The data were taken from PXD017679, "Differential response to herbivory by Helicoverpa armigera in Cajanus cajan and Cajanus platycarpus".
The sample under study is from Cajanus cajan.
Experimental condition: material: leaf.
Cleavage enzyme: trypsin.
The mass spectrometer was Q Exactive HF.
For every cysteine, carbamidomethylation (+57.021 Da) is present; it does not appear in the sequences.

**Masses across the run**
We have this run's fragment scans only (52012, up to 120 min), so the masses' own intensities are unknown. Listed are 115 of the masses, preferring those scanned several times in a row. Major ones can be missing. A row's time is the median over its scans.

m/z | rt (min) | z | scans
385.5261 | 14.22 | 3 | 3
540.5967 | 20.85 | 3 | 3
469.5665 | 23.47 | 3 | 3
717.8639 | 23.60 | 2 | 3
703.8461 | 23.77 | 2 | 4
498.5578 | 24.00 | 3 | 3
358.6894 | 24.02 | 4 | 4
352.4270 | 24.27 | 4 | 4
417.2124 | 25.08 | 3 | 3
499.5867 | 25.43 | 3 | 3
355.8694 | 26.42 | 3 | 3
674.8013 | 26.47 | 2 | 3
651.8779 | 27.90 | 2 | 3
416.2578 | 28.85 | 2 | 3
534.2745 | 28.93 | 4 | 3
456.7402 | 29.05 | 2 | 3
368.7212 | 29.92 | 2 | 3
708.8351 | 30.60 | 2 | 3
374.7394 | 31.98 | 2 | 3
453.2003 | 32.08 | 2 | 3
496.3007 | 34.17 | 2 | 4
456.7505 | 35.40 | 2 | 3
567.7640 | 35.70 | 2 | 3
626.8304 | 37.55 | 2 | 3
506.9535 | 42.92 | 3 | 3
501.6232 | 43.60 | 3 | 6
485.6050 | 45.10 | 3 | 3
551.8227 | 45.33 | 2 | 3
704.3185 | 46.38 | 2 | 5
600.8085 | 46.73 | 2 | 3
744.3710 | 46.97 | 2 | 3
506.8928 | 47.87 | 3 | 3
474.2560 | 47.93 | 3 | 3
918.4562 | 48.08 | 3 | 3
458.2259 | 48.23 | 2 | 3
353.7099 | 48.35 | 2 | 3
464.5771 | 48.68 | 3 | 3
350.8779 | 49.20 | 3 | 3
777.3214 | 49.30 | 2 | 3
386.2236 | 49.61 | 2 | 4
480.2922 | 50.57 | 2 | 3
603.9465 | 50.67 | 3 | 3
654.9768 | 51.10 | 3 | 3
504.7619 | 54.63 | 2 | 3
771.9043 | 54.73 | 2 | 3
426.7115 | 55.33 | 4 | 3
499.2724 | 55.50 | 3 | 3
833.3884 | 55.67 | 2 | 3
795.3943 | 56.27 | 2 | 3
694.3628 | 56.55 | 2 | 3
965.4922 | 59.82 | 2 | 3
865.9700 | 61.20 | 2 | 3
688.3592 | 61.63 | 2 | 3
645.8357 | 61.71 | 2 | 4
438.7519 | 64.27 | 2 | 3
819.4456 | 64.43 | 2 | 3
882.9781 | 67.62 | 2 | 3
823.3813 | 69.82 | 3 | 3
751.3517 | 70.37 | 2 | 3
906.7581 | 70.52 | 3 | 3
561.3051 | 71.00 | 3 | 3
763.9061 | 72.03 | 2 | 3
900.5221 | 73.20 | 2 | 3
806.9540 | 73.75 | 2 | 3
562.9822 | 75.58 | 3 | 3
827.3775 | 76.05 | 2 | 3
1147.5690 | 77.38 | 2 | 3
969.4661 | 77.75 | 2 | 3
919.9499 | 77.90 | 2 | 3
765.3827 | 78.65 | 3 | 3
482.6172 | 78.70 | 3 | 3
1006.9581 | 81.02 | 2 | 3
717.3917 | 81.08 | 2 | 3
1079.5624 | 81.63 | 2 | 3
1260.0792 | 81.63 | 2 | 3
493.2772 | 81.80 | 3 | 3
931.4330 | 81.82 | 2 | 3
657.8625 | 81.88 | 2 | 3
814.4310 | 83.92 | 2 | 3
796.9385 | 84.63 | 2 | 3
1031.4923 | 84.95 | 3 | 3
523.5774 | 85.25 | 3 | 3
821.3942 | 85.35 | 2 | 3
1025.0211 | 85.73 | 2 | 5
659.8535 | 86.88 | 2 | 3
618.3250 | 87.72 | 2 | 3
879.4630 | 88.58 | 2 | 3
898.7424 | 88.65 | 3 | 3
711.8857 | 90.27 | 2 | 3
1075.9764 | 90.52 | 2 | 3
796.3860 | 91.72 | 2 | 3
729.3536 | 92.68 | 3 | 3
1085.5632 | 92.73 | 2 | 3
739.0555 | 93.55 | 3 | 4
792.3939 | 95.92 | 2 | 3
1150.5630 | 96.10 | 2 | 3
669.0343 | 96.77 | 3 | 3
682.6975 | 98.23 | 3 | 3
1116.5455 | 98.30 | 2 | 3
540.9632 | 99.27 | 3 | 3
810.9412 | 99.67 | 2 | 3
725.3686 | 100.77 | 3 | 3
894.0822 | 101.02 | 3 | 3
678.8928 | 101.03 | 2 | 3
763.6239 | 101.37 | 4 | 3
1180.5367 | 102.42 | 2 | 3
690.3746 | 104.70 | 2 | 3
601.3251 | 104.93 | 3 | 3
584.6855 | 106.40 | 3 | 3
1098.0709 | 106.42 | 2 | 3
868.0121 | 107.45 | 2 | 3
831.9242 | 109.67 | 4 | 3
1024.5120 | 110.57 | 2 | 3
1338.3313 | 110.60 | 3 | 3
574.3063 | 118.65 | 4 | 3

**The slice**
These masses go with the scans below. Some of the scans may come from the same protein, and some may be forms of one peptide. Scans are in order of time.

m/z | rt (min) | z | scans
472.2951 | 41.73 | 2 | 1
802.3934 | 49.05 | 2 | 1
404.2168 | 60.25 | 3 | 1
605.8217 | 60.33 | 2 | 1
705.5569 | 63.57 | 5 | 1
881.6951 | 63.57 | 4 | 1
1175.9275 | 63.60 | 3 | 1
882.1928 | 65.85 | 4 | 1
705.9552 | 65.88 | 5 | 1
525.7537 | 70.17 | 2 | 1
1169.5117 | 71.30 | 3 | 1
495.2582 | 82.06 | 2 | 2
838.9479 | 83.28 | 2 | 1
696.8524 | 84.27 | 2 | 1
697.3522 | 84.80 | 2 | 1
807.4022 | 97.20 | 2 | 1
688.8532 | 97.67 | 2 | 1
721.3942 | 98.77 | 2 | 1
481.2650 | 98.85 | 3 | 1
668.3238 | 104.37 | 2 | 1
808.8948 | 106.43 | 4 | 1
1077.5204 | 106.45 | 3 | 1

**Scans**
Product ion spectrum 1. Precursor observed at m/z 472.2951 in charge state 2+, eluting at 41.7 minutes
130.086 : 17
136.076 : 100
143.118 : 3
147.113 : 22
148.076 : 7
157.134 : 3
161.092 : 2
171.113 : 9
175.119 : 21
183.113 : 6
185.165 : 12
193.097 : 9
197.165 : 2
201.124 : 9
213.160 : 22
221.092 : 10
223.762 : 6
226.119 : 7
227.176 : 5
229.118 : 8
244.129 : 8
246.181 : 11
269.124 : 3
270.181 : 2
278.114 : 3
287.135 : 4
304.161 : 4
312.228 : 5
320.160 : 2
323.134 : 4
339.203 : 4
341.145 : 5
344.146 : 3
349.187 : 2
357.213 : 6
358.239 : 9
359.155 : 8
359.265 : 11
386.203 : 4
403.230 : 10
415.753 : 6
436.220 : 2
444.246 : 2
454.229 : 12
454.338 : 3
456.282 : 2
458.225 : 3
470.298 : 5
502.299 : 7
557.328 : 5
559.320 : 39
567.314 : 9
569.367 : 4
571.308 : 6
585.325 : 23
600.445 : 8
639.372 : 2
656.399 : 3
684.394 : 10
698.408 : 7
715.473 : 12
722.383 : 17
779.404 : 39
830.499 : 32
Sequence: IDDKIIVK, probability 99%
Fragment assignments: y1-NH3 (130.09), y1 (147.11), a2 (201.12), b2 (229.12), y2 (246.18), b3 (344.15), int DKI (357.21), y6^2 (358.24), int DDK (359.16), y3 (359.27), y7^2 (415.75), b4-H2O (454.23), y4-H2O (454.34), int DKII (470.30), a5 (557.33), b5-H2O (567.31), b5 (585.33), y5 (600.45), b6 (698.41), y6 (715.47), y7 (830.50)

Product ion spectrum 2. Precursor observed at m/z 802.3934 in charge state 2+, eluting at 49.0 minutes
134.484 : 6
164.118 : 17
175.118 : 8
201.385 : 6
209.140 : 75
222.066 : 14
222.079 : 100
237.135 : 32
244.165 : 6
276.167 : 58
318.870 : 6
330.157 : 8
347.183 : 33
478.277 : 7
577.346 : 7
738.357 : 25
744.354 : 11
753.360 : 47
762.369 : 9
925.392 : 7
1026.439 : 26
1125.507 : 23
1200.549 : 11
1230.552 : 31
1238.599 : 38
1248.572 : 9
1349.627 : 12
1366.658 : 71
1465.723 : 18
Sequence: unassigned

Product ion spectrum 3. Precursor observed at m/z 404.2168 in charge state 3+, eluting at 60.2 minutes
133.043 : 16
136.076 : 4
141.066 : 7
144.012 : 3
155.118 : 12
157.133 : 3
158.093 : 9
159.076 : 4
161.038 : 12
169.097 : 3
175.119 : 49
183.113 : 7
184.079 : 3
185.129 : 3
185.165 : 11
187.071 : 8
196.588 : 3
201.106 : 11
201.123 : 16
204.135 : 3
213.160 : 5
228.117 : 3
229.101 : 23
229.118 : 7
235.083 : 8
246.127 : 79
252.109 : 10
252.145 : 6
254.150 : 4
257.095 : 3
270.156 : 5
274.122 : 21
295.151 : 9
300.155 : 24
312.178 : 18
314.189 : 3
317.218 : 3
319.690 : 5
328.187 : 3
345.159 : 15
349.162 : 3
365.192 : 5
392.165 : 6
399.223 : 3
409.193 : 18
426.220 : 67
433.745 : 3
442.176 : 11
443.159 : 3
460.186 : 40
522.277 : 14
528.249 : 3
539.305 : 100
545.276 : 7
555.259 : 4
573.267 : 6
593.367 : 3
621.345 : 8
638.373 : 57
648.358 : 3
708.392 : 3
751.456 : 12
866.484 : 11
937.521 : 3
Sequence: CLADIVINHR, probability 99%
Fragment assignments: a1 (133.04), int LA-CO (157.13), y1-NH3 (158.09), int AD-CO (159.08), y1 (175.12), int LA (185.13), int IV-CO (185.17), int AD (187.07), int DI-CO (201.12), int IV (213.16), int DI (229.12), a2 (246.13), int NH (252.11), y4^2 (270.16), b2 (274.12), y2-NH3 (295.15), int LAD (300.16), y2 (312.18), y5^2 (319.69), int DIV (328.19), b3 (345.16), int INH (365.19), int ADIV (399.22), y3-NH3 (409.19), y3 (426.22), y7^2 (433.75), b4-H2O (442.18), b4 (460.19), y4-NH3 (522.28), y4 (539.31), a5 (545.28), b5-H2O (555.26), b5 (573.27), y5-NH3 (621.35), y5 (638.37), y6 (751.46), y7 (866.48), y8 (937.52)

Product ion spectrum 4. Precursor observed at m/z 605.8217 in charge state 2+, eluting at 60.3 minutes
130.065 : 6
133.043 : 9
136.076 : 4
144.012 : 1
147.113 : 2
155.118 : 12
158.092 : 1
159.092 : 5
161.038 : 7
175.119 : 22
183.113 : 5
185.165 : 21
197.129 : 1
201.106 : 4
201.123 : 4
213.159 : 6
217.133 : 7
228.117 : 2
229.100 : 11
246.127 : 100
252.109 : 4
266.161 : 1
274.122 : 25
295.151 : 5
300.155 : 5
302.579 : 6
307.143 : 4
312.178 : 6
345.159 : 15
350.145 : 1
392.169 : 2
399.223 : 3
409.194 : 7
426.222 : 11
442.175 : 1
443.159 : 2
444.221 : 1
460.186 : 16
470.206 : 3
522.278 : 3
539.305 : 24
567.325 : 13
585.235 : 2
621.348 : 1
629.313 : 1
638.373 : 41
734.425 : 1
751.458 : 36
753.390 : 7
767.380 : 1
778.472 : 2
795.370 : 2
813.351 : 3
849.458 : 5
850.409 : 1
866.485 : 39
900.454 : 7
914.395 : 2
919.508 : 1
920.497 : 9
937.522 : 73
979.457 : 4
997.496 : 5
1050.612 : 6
Same neutral mass as scan 3, in a different charge state and at about the same time. Shared peaks include scan 3's y1, y2, y3, y4, y5, y6, y7 and y8.
Sequence: CLADIVINHR, probability 99%
Fragment assignments: a1 (133.04), y1-NH3 (158.09), y1 (175.12), int IV-CO (185.17), int IV (213.16), a2 (246.13), int NH (252.11), b2 (274.12), y2-NH3 (295.15), int LAD (300.16), y2 (312.18), b3 (345.16), int ADIV (399.22), y3-NH3 (409.19), y3 (426.22), b4-H2O (442.18), b4 (460.19), y4-NH3 (522.28), y4 (539.31), y5-NH3 (621.35), y5 (638.37), y6-NH3 (734.43), y6 (751.46), y7-NH3 (849.46), y7 (866.49), y8-H2O (919.51), y8-NH3 (920.50), y8 (937.52), y9 (1050.61)
Apparently also in the isolation window: IKGEECWTDLDYCK/3 at m/z 606.27, with y1 (147.11), y2 (307.14), y3 (470.21), y4 (585.24), y6 (813.35), y7 (914.40)

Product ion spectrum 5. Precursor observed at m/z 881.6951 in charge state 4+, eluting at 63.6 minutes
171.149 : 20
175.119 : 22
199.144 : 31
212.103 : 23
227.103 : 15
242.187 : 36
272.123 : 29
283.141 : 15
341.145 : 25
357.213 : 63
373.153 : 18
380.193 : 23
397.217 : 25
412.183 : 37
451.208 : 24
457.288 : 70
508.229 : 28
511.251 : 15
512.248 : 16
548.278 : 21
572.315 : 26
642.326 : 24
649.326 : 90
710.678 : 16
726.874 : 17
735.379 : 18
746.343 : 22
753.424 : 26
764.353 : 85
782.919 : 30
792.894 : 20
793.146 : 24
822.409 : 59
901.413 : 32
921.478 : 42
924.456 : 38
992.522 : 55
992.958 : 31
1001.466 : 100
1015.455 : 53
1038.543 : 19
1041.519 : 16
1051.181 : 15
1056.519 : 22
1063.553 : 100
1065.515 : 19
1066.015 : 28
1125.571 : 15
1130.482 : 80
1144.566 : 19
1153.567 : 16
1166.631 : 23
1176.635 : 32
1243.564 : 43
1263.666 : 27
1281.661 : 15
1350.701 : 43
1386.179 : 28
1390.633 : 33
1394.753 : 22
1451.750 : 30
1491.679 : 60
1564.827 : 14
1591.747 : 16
Sequence: LKDPNGKPSGMIGVKPENAVTFIDNHDTGSTQR, probability 99%
Fragment assignments: y1 (175.12), int PN (212.10), int PE (227.10), b2 (242.19), int PEN (341.15), b3 (357.21), int PSGM (373.15), int PNGK (397.22), int PENA (412.18), y8^2 (451.21), y9^2 (508.23), int PENAV (511.25), y5 (548.28), y6 (649.33), y19^3 (710.68), y13^2 (746.34), b7 (753.42), y7 (764.35), y8 (901.41), y26^3 (924.46), y18-NH3^2 (992.96), y18^2 (1001.47), y9 (1015.46), y30^3 (1056.52), y19^2 (1065.52), y19^2+i (1066.02), b11 (1125.57), y10 (1130.48), y11 (1243.56), y26^2 (1386.18), y12 (1390.63), b14 (1394.75), y13 (1491.68)

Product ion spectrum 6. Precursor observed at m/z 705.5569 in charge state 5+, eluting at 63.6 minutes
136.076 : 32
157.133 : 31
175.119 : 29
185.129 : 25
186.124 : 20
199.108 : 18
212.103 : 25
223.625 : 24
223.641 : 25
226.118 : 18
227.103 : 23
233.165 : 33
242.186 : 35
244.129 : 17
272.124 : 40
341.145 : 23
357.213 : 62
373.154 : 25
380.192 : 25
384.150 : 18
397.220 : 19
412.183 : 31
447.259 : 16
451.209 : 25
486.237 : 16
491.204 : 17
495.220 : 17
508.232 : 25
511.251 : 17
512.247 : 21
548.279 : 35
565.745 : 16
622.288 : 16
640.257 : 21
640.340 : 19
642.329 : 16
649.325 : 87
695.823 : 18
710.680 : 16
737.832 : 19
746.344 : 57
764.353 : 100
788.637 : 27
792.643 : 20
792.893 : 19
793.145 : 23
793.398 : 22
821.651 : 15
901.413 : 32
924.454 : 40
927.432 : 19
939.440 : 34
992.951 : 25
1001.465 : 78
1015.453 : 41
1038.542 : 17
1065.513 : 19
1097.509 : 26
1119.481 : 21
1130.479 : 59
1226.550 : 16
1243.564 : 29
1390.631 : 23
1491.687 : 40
The same neutral mass as scan 5, in a different charge state and at about the same time. Recurring here: that scan's y11, y12, y13, y13^2, y18^2, y19^2, y19^3 and y26^3.
Sequence: LKDPNGKPSGMIGVKPENAVTFIDNHDTGSTQR, probability 90%
Fragment assignments: y1 (175.12), int GK (186.12), int PE-CO (199.11), int PN (212.10), int PE (227.10), b2 (242.19), int KD (244.13), int PEN (341.15), b3 (357.21), int PSGM (373.15), int DPNG (384.15), int PNGK (397.22), int PENA (412.18), y8^2 (451.21), int PSGMI (486.24), y9^2 (508.23), int PENAV (511.25), y5 (548.28), y10^2 (565.75), y11^2 (622.29), y6 (649.33), y12^2 (695.82), y19^3 (710.68), y13-NH3^2 (737.83), y13^2 (746.34), y7 (764.35), y8 (901.41), y26^3 (924.45), y18-NH3^2 (992.95), y18^2 (1001.47), y9 (1015.45), y19^2 (1065.51), y10 (1130.48), y11-NH3 (1226.55), y11 (1243.56), y12 (1390.63), y13 (1491.69)

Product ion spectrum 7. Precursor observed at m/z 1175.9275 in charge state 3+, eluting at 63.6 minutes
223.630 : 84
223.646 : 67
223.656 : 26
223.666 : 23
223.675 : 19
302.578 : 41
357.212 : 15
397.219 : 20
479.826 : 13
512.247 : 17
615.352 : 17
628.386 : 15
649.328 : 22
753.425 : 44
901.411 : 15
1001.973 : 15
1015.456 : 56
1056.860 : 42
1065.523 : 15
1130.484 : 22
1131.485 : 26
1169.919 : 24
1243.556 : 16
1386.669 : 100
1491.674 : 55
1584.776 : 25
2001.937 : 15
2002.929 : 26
Sequence: LKDPNGKPSGMIGVKPENAVTFIDNHDTGSTQR selected as M+2, probability 50%; LKDPNGKPSGMIGVKPEN[Deamidated]AVTFIDNHDTGSTQR selected as M+1, probability 40%
Fragment assignments (first sequence): b3 (357.21), int PNGK (397.22), y6 (649.33), b7 (753.43), y8 (901.41), y9 (1015.46), y19^2 (1065.52), y10 (1130.48), y10+i (1131.49), y11 (1243.56), y13 (1491.67), y18 (2001.94), y18+i (2002.93)

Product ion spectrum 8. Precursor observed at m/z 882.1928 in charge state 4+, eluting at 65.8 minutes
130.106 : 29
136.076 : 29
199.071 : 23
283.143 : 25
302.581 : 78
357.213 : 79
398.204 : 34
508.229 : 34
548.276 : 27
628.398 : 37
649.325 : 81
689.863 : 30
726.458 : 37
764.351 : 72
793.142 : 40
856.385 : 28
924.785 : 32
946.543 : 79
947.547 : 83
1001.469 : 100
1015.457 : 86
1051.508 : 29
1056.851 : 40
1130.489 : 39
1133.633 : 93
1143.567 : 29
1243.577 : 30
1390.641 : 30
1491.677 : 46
Sequence: LKDPN[Deamidated]GKPSGMIGVKPENAVTFIDNHDTGSTQR selected as M+1, probability 90%
Fragment assignments: b3 (357.21), int PN[Deamidated]GK (398.20), y9^2 (508.23), y5 (548.28), y6 (649.33), b14-NH3^2 (689.86), y7 (764.35), y18^2 (1001.47), y9 (1015.46), y30^3 (1056.85), y10 (1130.49), y21^2 (1143.57), y11 (1243.58), y12 (1390.64), y13 (1491.68)

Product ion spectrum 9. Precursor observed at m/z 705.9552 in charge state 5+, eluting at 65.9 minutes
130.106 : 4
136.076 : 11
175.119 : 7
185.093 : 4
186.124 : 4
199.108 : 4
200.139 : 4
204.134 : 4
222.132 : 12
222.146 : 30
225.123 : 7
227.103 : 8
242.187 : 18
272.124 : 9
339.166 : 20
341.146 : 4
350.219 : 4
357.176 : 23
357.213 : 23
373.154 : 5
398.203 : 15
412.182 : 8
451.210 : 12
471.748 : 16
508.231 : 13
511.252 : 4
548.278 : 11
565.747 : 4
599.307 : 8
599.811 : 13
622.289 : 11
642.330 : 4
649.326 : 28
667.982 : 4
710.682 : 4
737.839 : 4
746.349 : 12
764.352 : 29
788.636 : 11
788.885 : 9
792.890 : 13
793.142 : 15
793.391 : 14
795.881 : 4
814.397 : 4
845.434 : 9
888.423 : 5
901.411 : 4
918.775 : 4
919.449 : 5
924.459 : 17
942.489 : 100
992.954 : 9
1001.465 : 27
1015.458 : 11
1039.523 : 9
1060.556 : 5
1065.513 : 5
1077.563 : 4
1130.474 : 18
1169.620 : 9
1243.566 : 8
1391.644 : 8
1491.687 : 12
Sequence: LKDPN[Deamidated]GKPSGMIGVKPENAVTFIDNHDTGSTQR selected as M+1, probability 90%
Fragment assignments: y1 (175.12), int PS (185.09), int GK (186.12), int PE-CO (199.11), int PE (227.10), b2 (242.19), int PEN (341.15), b3 (357.21), int PSGM (373.15), int PN[Deamidated]GK (398.20), int PENA (412.18), y8^2 (451.21), y9^2 (508.23), int PENAV (511.25), y5 (548.28), y10^2 (565.75), y11^2 (622.29), y6 (649.33), y18^3 (667.98), y19^3 (710.68), y13-NH3^2 (737.84), y13^2 (746.35), y7 (764.35), y14^2 (795.88), y16^2 (888.42), y8 (901.41), y26^3 (924.46), y18-NH3^2 (992.95), y18^2 (1001.47), y9 (1015.46), y19^2 (1065.51), y10 (1130.47), y11 (1243.57), y13 (1491.69)

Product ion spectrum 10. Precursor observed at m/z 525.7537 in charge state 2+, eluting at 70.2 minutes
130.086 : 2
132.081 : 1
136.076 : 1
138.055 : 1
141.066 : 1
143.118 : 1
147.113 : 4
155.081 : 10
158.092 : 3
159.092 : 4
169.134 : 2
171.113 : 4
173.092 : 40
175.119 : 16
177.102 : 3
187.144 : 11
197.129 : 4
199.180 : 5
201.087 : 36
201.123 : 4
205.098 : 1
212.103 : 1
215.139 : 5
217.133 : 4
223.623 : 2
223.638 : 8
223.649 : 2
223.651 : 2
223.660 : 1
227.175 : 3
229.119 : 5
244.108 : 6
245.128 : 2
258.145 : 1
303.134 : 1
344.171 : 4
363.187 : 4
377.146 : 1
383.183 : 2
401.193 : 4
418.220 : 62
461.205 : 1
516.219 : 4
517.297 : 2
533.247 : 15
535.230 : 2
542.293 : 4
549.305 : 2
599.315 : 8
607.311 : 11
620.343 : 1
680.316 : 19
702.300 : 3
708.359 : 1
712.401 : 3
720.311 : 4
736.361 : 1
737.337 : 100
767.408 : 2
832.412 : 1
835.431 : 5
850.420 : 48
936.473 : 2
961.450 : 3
Sequence: AEIGFDGWR, probability 99%
Fragment assignments: int IG-CO (143.12), y1-NH3 (158.09), imm. W (159.09), int IG (171.11), a2 (173.09), y1 (175.12), int GF-CO (177.10), b2 (201.09), int GF (205.10), int GW (244.11), y2-NH3 (344.17), int GFDG (377.15), y3-NH3 (401.19), y3 (418.22), y4-NH3 (516.22), y4 (533.25), y5 (680.32), y6-NH3 (720.31), y6 (737.34), y7-H2O (832.41), y7 (850.42), y8-H2O (961.45)

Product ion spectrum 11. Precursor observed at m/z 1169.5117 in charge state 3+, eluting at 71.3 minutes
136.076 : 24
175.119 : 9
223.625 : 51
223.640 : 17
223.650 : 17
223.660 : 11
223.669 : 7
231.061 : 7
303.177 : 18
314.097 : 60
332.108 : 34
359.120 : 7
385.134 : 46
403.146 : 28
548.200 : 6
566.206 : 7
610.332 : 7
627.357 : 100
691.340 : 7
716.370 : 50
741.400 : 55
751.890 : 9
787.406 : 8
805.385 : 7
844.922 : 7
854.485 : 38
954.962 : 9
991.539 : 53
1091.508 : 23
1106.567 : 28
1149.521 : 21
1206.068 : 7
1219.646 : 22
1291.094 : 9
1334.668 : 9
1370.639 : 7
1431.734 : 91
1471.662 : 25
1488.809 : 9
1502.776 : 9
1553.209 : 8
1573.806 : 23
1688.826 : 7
Sequence: DDTAYSDGTGNLDSGEGYDAAPDIDHLNPQVQR, probability 99%
Fragment assignments: imm. Y (136.08), y1 (175.12), b2 (231.06), y2 (303.18), b3-H2O (314.10), b3 (332.11), b4-H2O (385.13), b4 (403.15), b5-H2O (548.20), b5 (566.21), y10^2 (610.33), y5 (627.36), int PDIDHL (691.34), y12^2 (716.37), y6 (741.40), y13^2 (751.89), y14^2 (787.41), y15^2 (844.92), y7 (854.49), y17^2 (954.96), y8 (991.54), y20^2 (1091.51), y9 (1106.57), y10 (1219.65), y24^2 (1291.09), y11 (1334.67), y12 (1431.73), y13 (1502.78), y14 (1573.81), y15 (1688.83)

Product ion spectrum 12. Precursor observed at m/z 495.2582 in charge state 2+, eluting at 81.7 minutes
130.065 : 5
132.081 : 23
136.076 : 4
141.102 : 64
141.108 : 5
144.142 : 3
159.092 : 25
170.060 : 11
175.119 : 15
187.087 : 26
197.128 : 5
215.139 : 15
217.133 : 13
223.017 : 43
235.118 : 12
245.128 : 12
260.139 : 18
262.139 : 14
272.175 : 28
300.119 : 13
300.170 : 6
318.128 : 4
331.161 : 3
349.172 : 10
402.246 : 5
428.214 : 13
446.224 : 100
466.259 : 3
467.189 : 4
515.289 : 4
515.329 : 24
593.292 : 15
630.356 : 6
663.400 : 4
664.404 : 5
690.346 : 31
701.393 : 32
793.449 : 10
Sequence: LWPFPSDK, probability 98%
Fragment assignments: imm. W (159.09), y2 (262.14), a2 (272.18), int PSD (300.12), b2 (300.17), y3-H2O (331.16), y3 (349.17), y4-H2O (428.21), y4 (446.22), y5 (593.29), y6 (690.35)

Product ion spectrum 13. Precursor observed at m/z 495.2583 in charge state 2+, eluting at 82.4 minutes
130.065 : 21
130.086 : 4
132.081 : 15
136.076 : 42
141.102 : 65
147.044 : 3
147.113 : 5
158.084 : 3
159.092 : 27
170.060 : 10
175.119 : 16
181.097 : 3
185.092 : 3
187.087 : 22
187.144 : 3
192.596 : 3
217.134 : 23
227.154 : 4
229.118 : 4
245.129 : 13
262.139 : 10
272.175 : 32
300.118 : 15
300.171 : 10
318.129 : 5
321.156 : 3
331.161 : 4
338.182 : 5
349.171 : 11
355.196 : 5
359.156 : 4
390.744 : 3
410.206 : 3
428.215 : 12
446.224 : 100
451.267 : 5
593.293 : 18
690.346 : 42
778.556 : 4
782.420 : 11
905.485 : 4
Same precursor as scan 12. The peaks in common include that scan's b2, y2, y3, y4, y5 and y6.
Sequence: LWPFPSDK, probability 98%
Fragment assignments: y1-NH3 (130.09), y1 (147.11), imm. W (159.09), int PS (185.09), int PF-CO (217.13), int PF (245.13), y2 (262.14), a2 (272.18), int PSD (300.12), b2 (300.17), y3-H2O (331.16), y3 (349.17), y4-H2O (428.22), y4 (446.22), y5 (593.29), y6 (690.35)

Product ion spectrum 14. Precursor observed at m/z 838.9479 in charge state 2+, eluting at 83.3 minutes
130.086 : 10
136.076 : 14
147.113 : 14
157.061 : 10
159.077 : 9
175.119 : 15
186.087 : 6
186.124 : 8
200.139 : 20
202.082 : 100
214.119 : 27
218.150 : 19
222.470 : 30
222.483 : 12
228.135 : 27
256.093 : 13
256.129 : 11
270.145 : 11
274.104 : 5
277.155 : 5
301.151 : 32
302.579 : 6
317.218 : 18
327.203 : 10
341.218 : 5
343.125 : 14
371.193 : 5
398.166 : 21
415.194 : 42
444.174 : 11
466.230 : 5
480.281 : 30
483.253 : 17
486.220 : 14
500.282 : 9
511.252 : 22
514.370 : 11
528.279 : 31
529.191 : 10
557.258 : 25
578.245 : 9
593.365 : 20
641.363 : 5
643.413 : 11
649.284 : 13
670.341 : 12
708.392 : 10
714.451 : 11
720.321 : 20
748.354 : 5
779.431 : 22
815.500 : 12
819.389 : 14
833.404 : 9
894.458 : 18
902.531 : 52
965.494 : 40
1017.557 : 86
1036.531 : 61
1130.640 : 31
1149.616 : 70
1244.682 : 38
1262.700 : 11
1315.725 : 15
Sequence: SNVNILAADADLYVAK, probability 99%
Fragment assignments: y1-NH3 (130.09), imm. Y (136.08), y1 (147.11), int NV-CO (186.12), y2-H2O (200.14), b2 (202.08), int NV (214.12), y2 (218.15), int NI (228.14), int LY (277.16), b3 (301.15), y3 (317.22), int VNI (327.20), int NIL (341.22), int LAAD (371.19), b4-NH3 (398.17), b4 (415.19), y4 (480.28), y9^2 (483.25), a5 (500.28), b5-NH3 (511.25), b5 (528.28), y5 (593.37), b6 (641.36), y6 (708.39), y7 (779.43), y8 (894.46), y9 (965.49), y10 (1036.53), y11 (1149.62), y12-H2O (1244.68), y12 (1262.70)
Apparently also in the isolation window: ASDSANLDSTAELLIR/2 at m/z 838.43, with b2 (159.08), y1 (175.12), b3 (274.10), y4 (514.37), y5 (643.41), y6 (714.45), y7 (815.50), y8 (902.53), y9 (1017.56), y10 (1130.64), y12 (1315.73)

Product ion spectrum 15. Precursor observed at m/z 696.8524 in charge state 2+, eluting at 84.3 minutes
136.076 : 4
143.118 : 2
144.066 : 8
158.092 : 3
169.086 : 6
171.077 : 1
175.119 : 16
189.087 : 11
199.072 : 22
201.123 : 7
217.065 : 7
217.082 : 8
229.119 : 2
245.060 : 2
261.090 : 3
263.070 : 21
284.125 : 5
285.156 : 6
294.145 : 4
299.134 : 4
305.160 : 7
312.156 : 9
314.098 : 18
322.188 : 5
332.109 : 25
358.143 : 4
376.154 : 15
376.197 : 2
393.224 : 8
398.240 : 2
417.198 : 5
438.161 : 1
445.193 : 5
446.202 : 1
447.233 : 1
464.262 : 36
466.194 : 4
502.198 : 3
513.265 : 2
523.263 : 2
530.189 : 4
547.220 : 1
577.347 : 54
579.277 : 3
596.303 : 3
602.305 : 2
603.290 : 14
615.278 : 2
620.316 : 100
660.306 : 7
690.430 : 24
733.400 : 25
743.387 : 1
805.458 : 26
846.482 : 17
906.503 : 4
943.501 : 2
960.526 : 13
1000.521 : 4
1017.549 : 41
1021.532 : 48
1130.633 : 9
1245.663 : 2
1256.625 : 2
Sequence: M[Oxidation]DLGNLIPSNFR, probability 99%
Fragment assignments: y1-NH3 (158.09), y1 (175.12), b2-CH4SO (199.07), int DL-CO (201.12), int DL (229.12), b2-H2O (245.06), b2 (263.07), int LGN (285.16), int PSN (299.13), y2-NH3 (305.16), b3-CH4SO (312.16), y2 (322.19), b3-H2O (358.14), b3 (376.15), int LGNL (398.24), int PSNF (446.20), y4 (523.26), b5-NH3 (530.19), b5 (547.22), b6-CH4SO (596.30), y5-H2O (602.31), y5-NH3 (603.29), y5 (620.32), b6 (660.31), y6 (733.40), y7 (846.48), y8-NH3 (943.50), y8 (960.53), y9-NH3 (1000.52), y9 (1017.55), y10 (1130.63), y11 (1245.66)

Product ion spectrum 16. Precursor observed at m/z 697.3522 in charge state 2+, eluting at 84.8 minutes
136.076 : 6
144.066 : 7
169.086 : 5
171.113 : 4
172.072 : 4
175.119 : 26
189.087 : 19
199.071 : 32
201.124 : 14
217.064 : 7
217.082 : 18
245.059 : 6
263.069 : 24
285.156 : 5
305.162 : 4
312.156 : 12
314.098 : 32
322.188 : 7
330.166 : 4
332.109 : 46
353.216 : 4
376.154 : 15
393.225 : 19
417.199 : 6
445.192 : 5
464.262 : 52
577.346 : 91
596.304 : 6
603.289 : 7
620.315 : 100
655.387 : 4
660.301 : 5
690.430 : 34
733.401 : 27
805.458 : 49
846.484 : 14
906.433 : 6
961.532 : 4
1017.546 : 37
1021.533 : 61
Sequence: M[Oxidation]DLGNLIPSNFR selected as M+1, probability 99%
Fragment assignments: y1 (175.12), b2-CH4SO (199.07), b2-H2O (245.06), b2 (263.07), int LGN (285.16), y2-NH3 (305.16), b3-CH4SO (312.16), y2 (322.19), b3 (376.15), b6-CH4SO (596.30), y5-NH3 (603.29), y5 (620.32), b6 (660.30), y6 (733.40), y7 (846.48), y9 (1017.55)

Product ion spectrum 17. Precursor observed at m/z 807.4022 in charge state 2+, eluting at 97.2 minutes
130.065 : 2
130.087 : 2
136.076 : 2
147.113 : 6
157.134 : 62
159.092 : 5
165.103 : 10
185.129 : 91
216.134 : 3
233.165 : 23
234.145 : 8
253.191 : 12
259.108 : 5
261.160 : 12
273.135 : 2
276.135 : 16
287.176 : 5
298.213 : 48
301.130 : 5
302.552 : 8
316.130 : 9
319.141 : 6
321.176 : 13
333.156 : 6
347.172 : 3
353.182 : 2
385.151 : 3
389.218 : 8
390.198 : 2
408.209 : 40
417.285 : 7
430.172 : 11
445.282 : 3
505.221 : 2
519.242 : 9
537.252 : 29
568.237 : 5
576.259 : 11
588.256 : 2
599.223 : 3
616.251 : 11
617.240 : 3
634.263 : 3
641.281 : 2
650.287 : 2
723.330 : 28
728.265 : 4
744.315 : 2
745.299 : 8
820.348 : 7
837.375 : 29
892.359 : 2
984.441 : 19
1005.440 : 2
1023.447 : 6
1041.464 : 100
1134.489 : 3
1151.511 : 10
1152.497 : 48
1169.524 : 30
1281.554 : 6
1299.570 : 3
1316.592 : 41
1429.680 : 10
Sequence: ALLFQGFNWESSSK, probability 99%
Fragment assignments: y1-NH3 (130.09), y1 (147.11), a2 (157.13), imm. W (159.09), b2 (185.13), y2-H2O (216.13), int LF-CO (233.17), y2 (234.15), int LF (261.16), int NW-CO (273.14), int FQ (276.14), b3 (298.21), int NW (301.13), int WE (316.13), int GFN (319.14), y3 (321.18), int FQG (333.16), int LFQ (389.22), y4-H2O (390.20), y4 (408.21), a4 (417.29), int NWE (430.17), b4 (445.28), int GFNW (505.22), y5-H2O (519.24), y5 (537.25), y10-H2O^2 (576.26), y11-NH3^2 (650.29), y6 (723.33), y7-NH3 (820.35), y7 (837.38), y8 (984.44), y9-H2O (1023.45), y9 (1041.46), y10-H2O (1151.51), y10-NH3 (1152.50), y10 (1169.52), y11-NH3 (1299.57), y11 (1316.59), y12 (1429.68)

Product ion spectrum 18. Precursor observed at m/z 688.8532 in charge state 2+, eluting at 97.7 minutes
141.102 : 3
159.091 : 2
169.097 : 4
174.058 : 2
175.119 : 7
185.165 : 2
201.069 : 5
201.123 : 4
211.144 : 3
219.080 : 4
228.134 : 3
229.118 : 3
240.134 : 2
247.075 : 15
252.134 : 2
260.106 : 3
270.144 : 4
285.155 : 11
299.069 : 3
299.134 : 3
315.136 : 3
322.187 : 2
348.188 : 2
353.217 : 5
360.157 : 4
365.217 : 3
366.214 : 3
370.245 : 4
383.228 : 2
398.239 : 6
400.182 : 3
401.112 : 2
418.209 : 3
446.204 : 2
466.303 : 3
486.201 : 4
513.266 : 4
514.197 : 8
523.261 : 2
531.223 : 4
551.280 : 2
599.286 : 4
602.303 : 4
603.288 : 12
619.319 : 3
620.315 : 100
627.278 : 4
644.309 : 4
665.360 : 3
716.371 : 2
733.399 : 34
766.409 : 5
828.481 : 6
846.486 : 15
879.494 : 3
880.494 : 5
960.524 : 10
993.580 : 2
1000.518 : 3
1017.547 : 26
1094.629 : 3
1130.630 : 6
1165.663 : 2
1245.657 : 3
Compared with scan 15, the neutral mass is about 16.00 Da lighter. Shared peaks include that scan's y4, y5, y6, y7, y8, y9, y10 and y11. Shifted by that mass: scan 15's b2 to 247.08, b3 to 360.16, b5 to 531.22, b6 to 644.31.
Sequence: MDLGNLIPSNFR, probability 99%
Fragment assignments: y1 (175.12), int DL-CO (201.12), int IP (211.14), a2 (219.08), int NL (228.13), int DL (229.12), b2 (247.08), int LGN (285.16), int PSN (299.13), y2 (322.19), b3 (360.16), int LGNL (398.24), int DLGN (400.18), int PSNF (446.20), b5-NH3 (514.20), y4 (523.26), b5 (531.22), y5-H2O (602.30), y5-NH3 (603.29), y5 (620.32), b6-NH3 (627.28), b6 (644.31), y6-NH3 (716.37), y6 (733.40), y7 (846.49), y8 (960.52), y9-NH3 (1000.52), y9 (1017.55), y10 (1130.63), y11 (1245.66)

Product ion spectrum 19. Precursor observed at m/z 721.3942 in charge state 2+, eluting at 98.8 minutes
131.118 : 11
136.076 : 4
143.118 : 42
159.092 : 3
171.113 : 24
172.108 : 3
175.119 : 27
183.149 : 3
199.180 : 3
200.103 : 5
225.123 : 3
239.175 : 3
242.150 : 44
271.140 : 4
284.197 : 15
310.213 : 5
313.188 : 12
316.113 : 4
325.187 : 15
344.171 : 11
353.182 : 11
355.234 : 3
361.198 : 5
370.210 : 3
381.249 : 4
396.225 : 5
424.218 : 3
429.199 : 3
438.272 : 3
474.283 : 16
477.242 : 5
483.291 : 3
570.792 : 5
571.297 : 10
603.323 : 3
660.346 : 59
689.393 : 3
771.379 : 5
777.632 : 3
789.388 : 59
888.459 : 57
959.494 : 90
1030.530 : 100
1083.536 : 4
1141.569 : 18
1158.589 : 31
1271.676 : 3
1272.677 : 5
Sequence: GILQAAVEGELWR, probability 99%
Fragment assignments: a2 (143.12), imm. W (159.09), b2 (171.11), int QA-CO (172.11), y1 (175.12), int QA (200.10), int LQ (242.15), int QAA (271.14), b3 (284.20), int LQA (313.19), int EGE (316.11), y2-NH3 (344.17), int ILQ (355.23), y2 (361.20), int QAAV (370.21), int EGEL (429.20), y3 (474.28), b5 (483.29), y10-H2O^2 (570.79), y4 (603.32), y5 (660.35), y6-H2O (771.38), y6 (789.39), y7 (888.46), y8 (959.49), y9 (1030.53), y10-NH3 (1141.57), y10 (1158.59), y11 (1271.68), y11+i (1272.68)

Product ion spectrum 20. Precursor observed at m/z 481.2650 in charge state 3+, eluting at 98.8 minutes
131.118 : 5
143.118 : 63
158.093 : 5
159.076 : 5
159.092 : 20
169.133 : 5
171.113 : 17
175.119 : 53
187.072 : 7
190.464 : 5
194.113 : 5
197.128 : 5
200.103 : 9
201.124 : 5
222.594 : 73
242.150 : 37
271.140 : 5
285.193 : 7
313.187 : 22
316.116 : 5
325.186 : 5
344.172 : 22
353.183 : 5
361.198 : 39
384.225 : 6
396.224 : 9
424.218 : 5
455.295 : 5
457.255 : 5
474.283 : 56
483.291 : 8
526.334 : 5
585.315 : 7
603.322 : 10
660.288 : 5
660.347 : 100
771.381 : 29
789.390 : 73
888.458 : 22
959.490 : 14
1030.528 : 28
The same neutral mass as scan 19, in a different charge state and at about the same time. The peaks in common include that scan's y2, y3, y4, y5, y6, y7, y8 and y9.
Sequence: GILQAAVEGELWR, probability 99%
Fragment assignments: a2 (143.12), y1-NH3 (158.09), int EG-CO (159.08), imm. W (159.09), b2 (171.11), y1 (175.12), int EG (187.07), int QA (200.10), int LQ (242.15), int QAA (271.14), int LQA (313.19), int EGE (316.12), y2-NH3 (344.17), y2 (361.20), int LQAA (384.23), a5 (455.30), y3-NH3 (457.26), y3 (474.28), b5 (483.29), y4-H2O (585.32), y4 (603.32), y5 (660.35), y6-H2O (771.38), y6 (789.39), y7 (888.46), y8 (959.49), y9 (1030.53)

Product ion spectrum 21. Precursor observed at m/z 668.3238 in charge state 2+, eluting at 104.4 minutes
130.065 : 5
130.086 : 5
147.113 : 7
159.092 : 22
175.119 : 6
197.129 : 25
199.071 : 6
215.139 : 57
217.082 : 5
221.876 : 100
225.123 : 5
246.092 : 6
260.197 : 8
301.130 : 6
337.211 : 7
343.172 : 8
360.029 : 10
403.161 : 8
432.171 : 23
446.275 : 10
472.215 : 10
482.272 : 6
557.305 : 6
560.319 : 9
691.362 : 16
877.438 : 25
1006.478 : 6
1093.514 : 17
Sequence: ELSEWMNWLK, probability 99%
Fragment assignments: y1-NH3 (130.09), y1 (147.11), imm. W (159.09), int SE-H2O (199.07), a2 (215.14), int SE (217.08), b2-H2O (225.12), int MN (246.09), y2 (260.20), int NW (301.13), int SEW (403.16), int WMN (432.17), y3 (446.28), y4 (560.32), y5 (691.36), y6 (877.44), y7 (1006.48), y8 (1093.51)

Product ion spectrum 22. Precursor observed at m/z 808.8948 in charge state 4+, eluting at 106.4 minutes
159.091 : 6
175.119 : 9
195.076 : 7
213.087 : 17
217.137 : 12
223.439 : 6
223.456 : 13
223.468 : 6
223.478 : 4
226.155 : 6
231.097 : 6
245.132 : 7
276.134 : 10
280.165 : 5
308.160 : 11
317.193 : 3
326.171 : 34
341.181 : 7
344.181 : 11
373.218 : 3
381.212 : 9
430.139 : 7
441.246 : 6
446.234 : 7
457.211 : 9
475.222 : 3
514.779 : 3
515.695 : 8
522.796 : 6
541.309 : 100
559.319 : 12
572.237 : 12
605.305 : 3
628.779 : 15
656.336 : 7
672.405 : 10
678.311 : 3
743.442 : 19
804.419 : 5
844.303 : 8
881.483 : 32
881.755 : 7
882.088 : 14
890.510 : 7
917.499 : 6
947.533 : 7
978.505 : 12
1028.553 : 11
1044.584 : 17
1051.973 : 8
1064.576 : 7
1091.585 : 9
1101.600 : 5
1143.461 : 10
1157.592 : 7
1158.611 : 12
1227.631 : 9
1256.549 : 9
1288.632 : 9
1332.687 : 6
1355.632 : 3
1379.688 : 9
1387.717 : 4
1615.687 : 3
Sequence: ETIMLPGCDYNHWLIVMEFPKDPAPTR selected as M+2, probability 99%
Fragment assignments: imm. W (159.09), y1 (175.12), b2-H2O (213.09), int IM-CO (217.14), int PK (226.16), b2 (231.10), int IM (245.13), b3-H2O (326.17), int PKD (341.18), b3 (344.18), y3 (373.22), int PGCD (430.14), y8^2 (441.25), b4-H2O (457.21), b4 (475.22), y9^2 (514.78), y5 (541.31), y6 (656.34), y8 (881.48), y22^3 (881.76), y22^3+i (882.09), y9 (1028.55), y10 (1157.59), y11 (1288.63)

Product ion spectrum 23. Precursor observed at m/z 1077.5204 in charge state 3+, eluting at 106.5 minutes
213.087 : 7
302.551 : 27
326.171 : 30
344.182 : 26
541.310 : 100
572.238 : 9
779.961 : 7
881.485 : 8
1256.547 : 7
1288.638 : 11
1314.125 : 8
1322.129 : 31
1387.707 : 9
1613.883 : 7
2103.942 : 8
Sequence: ETIMLPGCDYNHWLIVMEFPKDPAPTR, probability 90%
Fragment assignments: b2-H2O (213.09), b3-H2O (326.17), b3 (344.18), y5 (541.31), y8 (881.49), y11 (1288.64), y22^2 (1322.13), y12 (1387.71), y14 (1613.88)

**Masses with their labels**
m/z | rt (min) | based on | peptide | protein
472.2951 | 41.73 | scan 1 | IDDKIIVK | Alpha-amylase (A0A151S840)
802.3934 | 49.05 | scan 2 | unknown | -
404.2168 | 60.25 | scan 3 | CLADIVINHR | Alpha-amylase (A0A151S840)
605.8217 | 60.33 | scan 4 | CLADIVINHR | Alpha-amylase (A0A151S840)
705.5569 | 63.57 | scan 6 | LKDPNGKPSGMIGVKPENAVTFIDNHDTGSTQR | Alpha-amylase (A0A151S840)
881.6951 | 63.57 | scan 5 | LKDPNGKPSGMIGVKPENAVTFIDNHDTGSTQR | Alpha-amylase (A0A151S840)
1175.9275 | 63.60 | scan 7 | LKDPNGKPSGMIGVKPENAVTFIDNHDTGSTQR selected as M+2 (uncertain) | Alpha-amylase (A0A151S840)
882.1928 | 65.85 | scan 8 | LKDPN[Deamidated]GKPSGMIGVKPENAVTFIDNHDTGSTQR selected as M+1 | Alpha-amylase (A0A151S840)
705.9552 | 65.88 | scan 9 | LKDPN[Deamidated]GKPSGMIGVKPENAVTFIDNHDTGSTQR selected as M+1 | Alpha-amylase (A0A151S840)
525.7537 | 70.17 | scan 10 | AEIGFDGWR | Alpha-amylase (A0A151S840)
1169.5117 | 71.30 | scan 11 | DDTAYSDGTGNLDSGEGYDAAPDIDHLNPQVQR | Alpha-amylase (A0A151S840)
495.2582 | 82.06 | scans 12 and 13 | LWPFPSDK | Alpha-amylase (A0A151S840)
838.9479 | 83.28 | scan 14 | SNVNILAADADLYVAK | Alpha-amylase (A0A151S840)
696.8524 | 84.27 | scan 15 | M[Oxidation]DLGNLIPSNFR | Alpha-amylase (A0A151S840)
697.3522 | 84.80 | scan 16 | M[Oxidation]DLGNLIPSNFR selected as M+1 | Alpha-amylase (A0A151S840)
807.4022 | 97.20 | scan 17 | ALLFQGFNWESSSK | Alpha-amylase (A0A151S840)
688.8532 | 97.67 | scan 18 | MDLGNLIPSNFR | Alpha-amylase (A0A151S840)
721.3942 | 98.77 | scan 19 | GILQAAVEGELWR | Alpha-amylase (A0A151S840)
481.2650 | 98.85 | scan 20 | GILQAAVEGELWR | Alpha-amylase (A0A151S840)
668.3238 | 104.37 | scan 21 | ELSEWMNWLK | Alpha-amylase (A0A151S840)
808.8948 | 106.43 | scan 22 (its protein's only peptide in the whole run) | ETIMLPGCDYNHWLIVMEFPKDPAPTR selected as M+2 | MORF/ORRM1/DAG-like MORF domain-containing protein (A0A151S0W7) (rests on one peptide)
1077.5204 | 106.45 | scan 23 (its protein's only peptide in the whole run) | ETIMLPGCDYNHWLIVMEFPKDPAPTR | MORF/ORRM1/DAG-like MORF domain-containing protein (A0A151S0W7) (rests on one peptide)

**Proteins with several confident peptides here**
- Scans 1, 3, 4, 5, 6, 7, 8, 9, 10, 11, 12, 13, 14, 15, 16, 17, 18, 19, 20 and 21: 11 peptides of Alpha-amylase (KK1_027256, A0A151S840). These scans cover residues 24-37, 106-115, 148-199, 270-323, 370-393 and 398-409 of its 421 residues.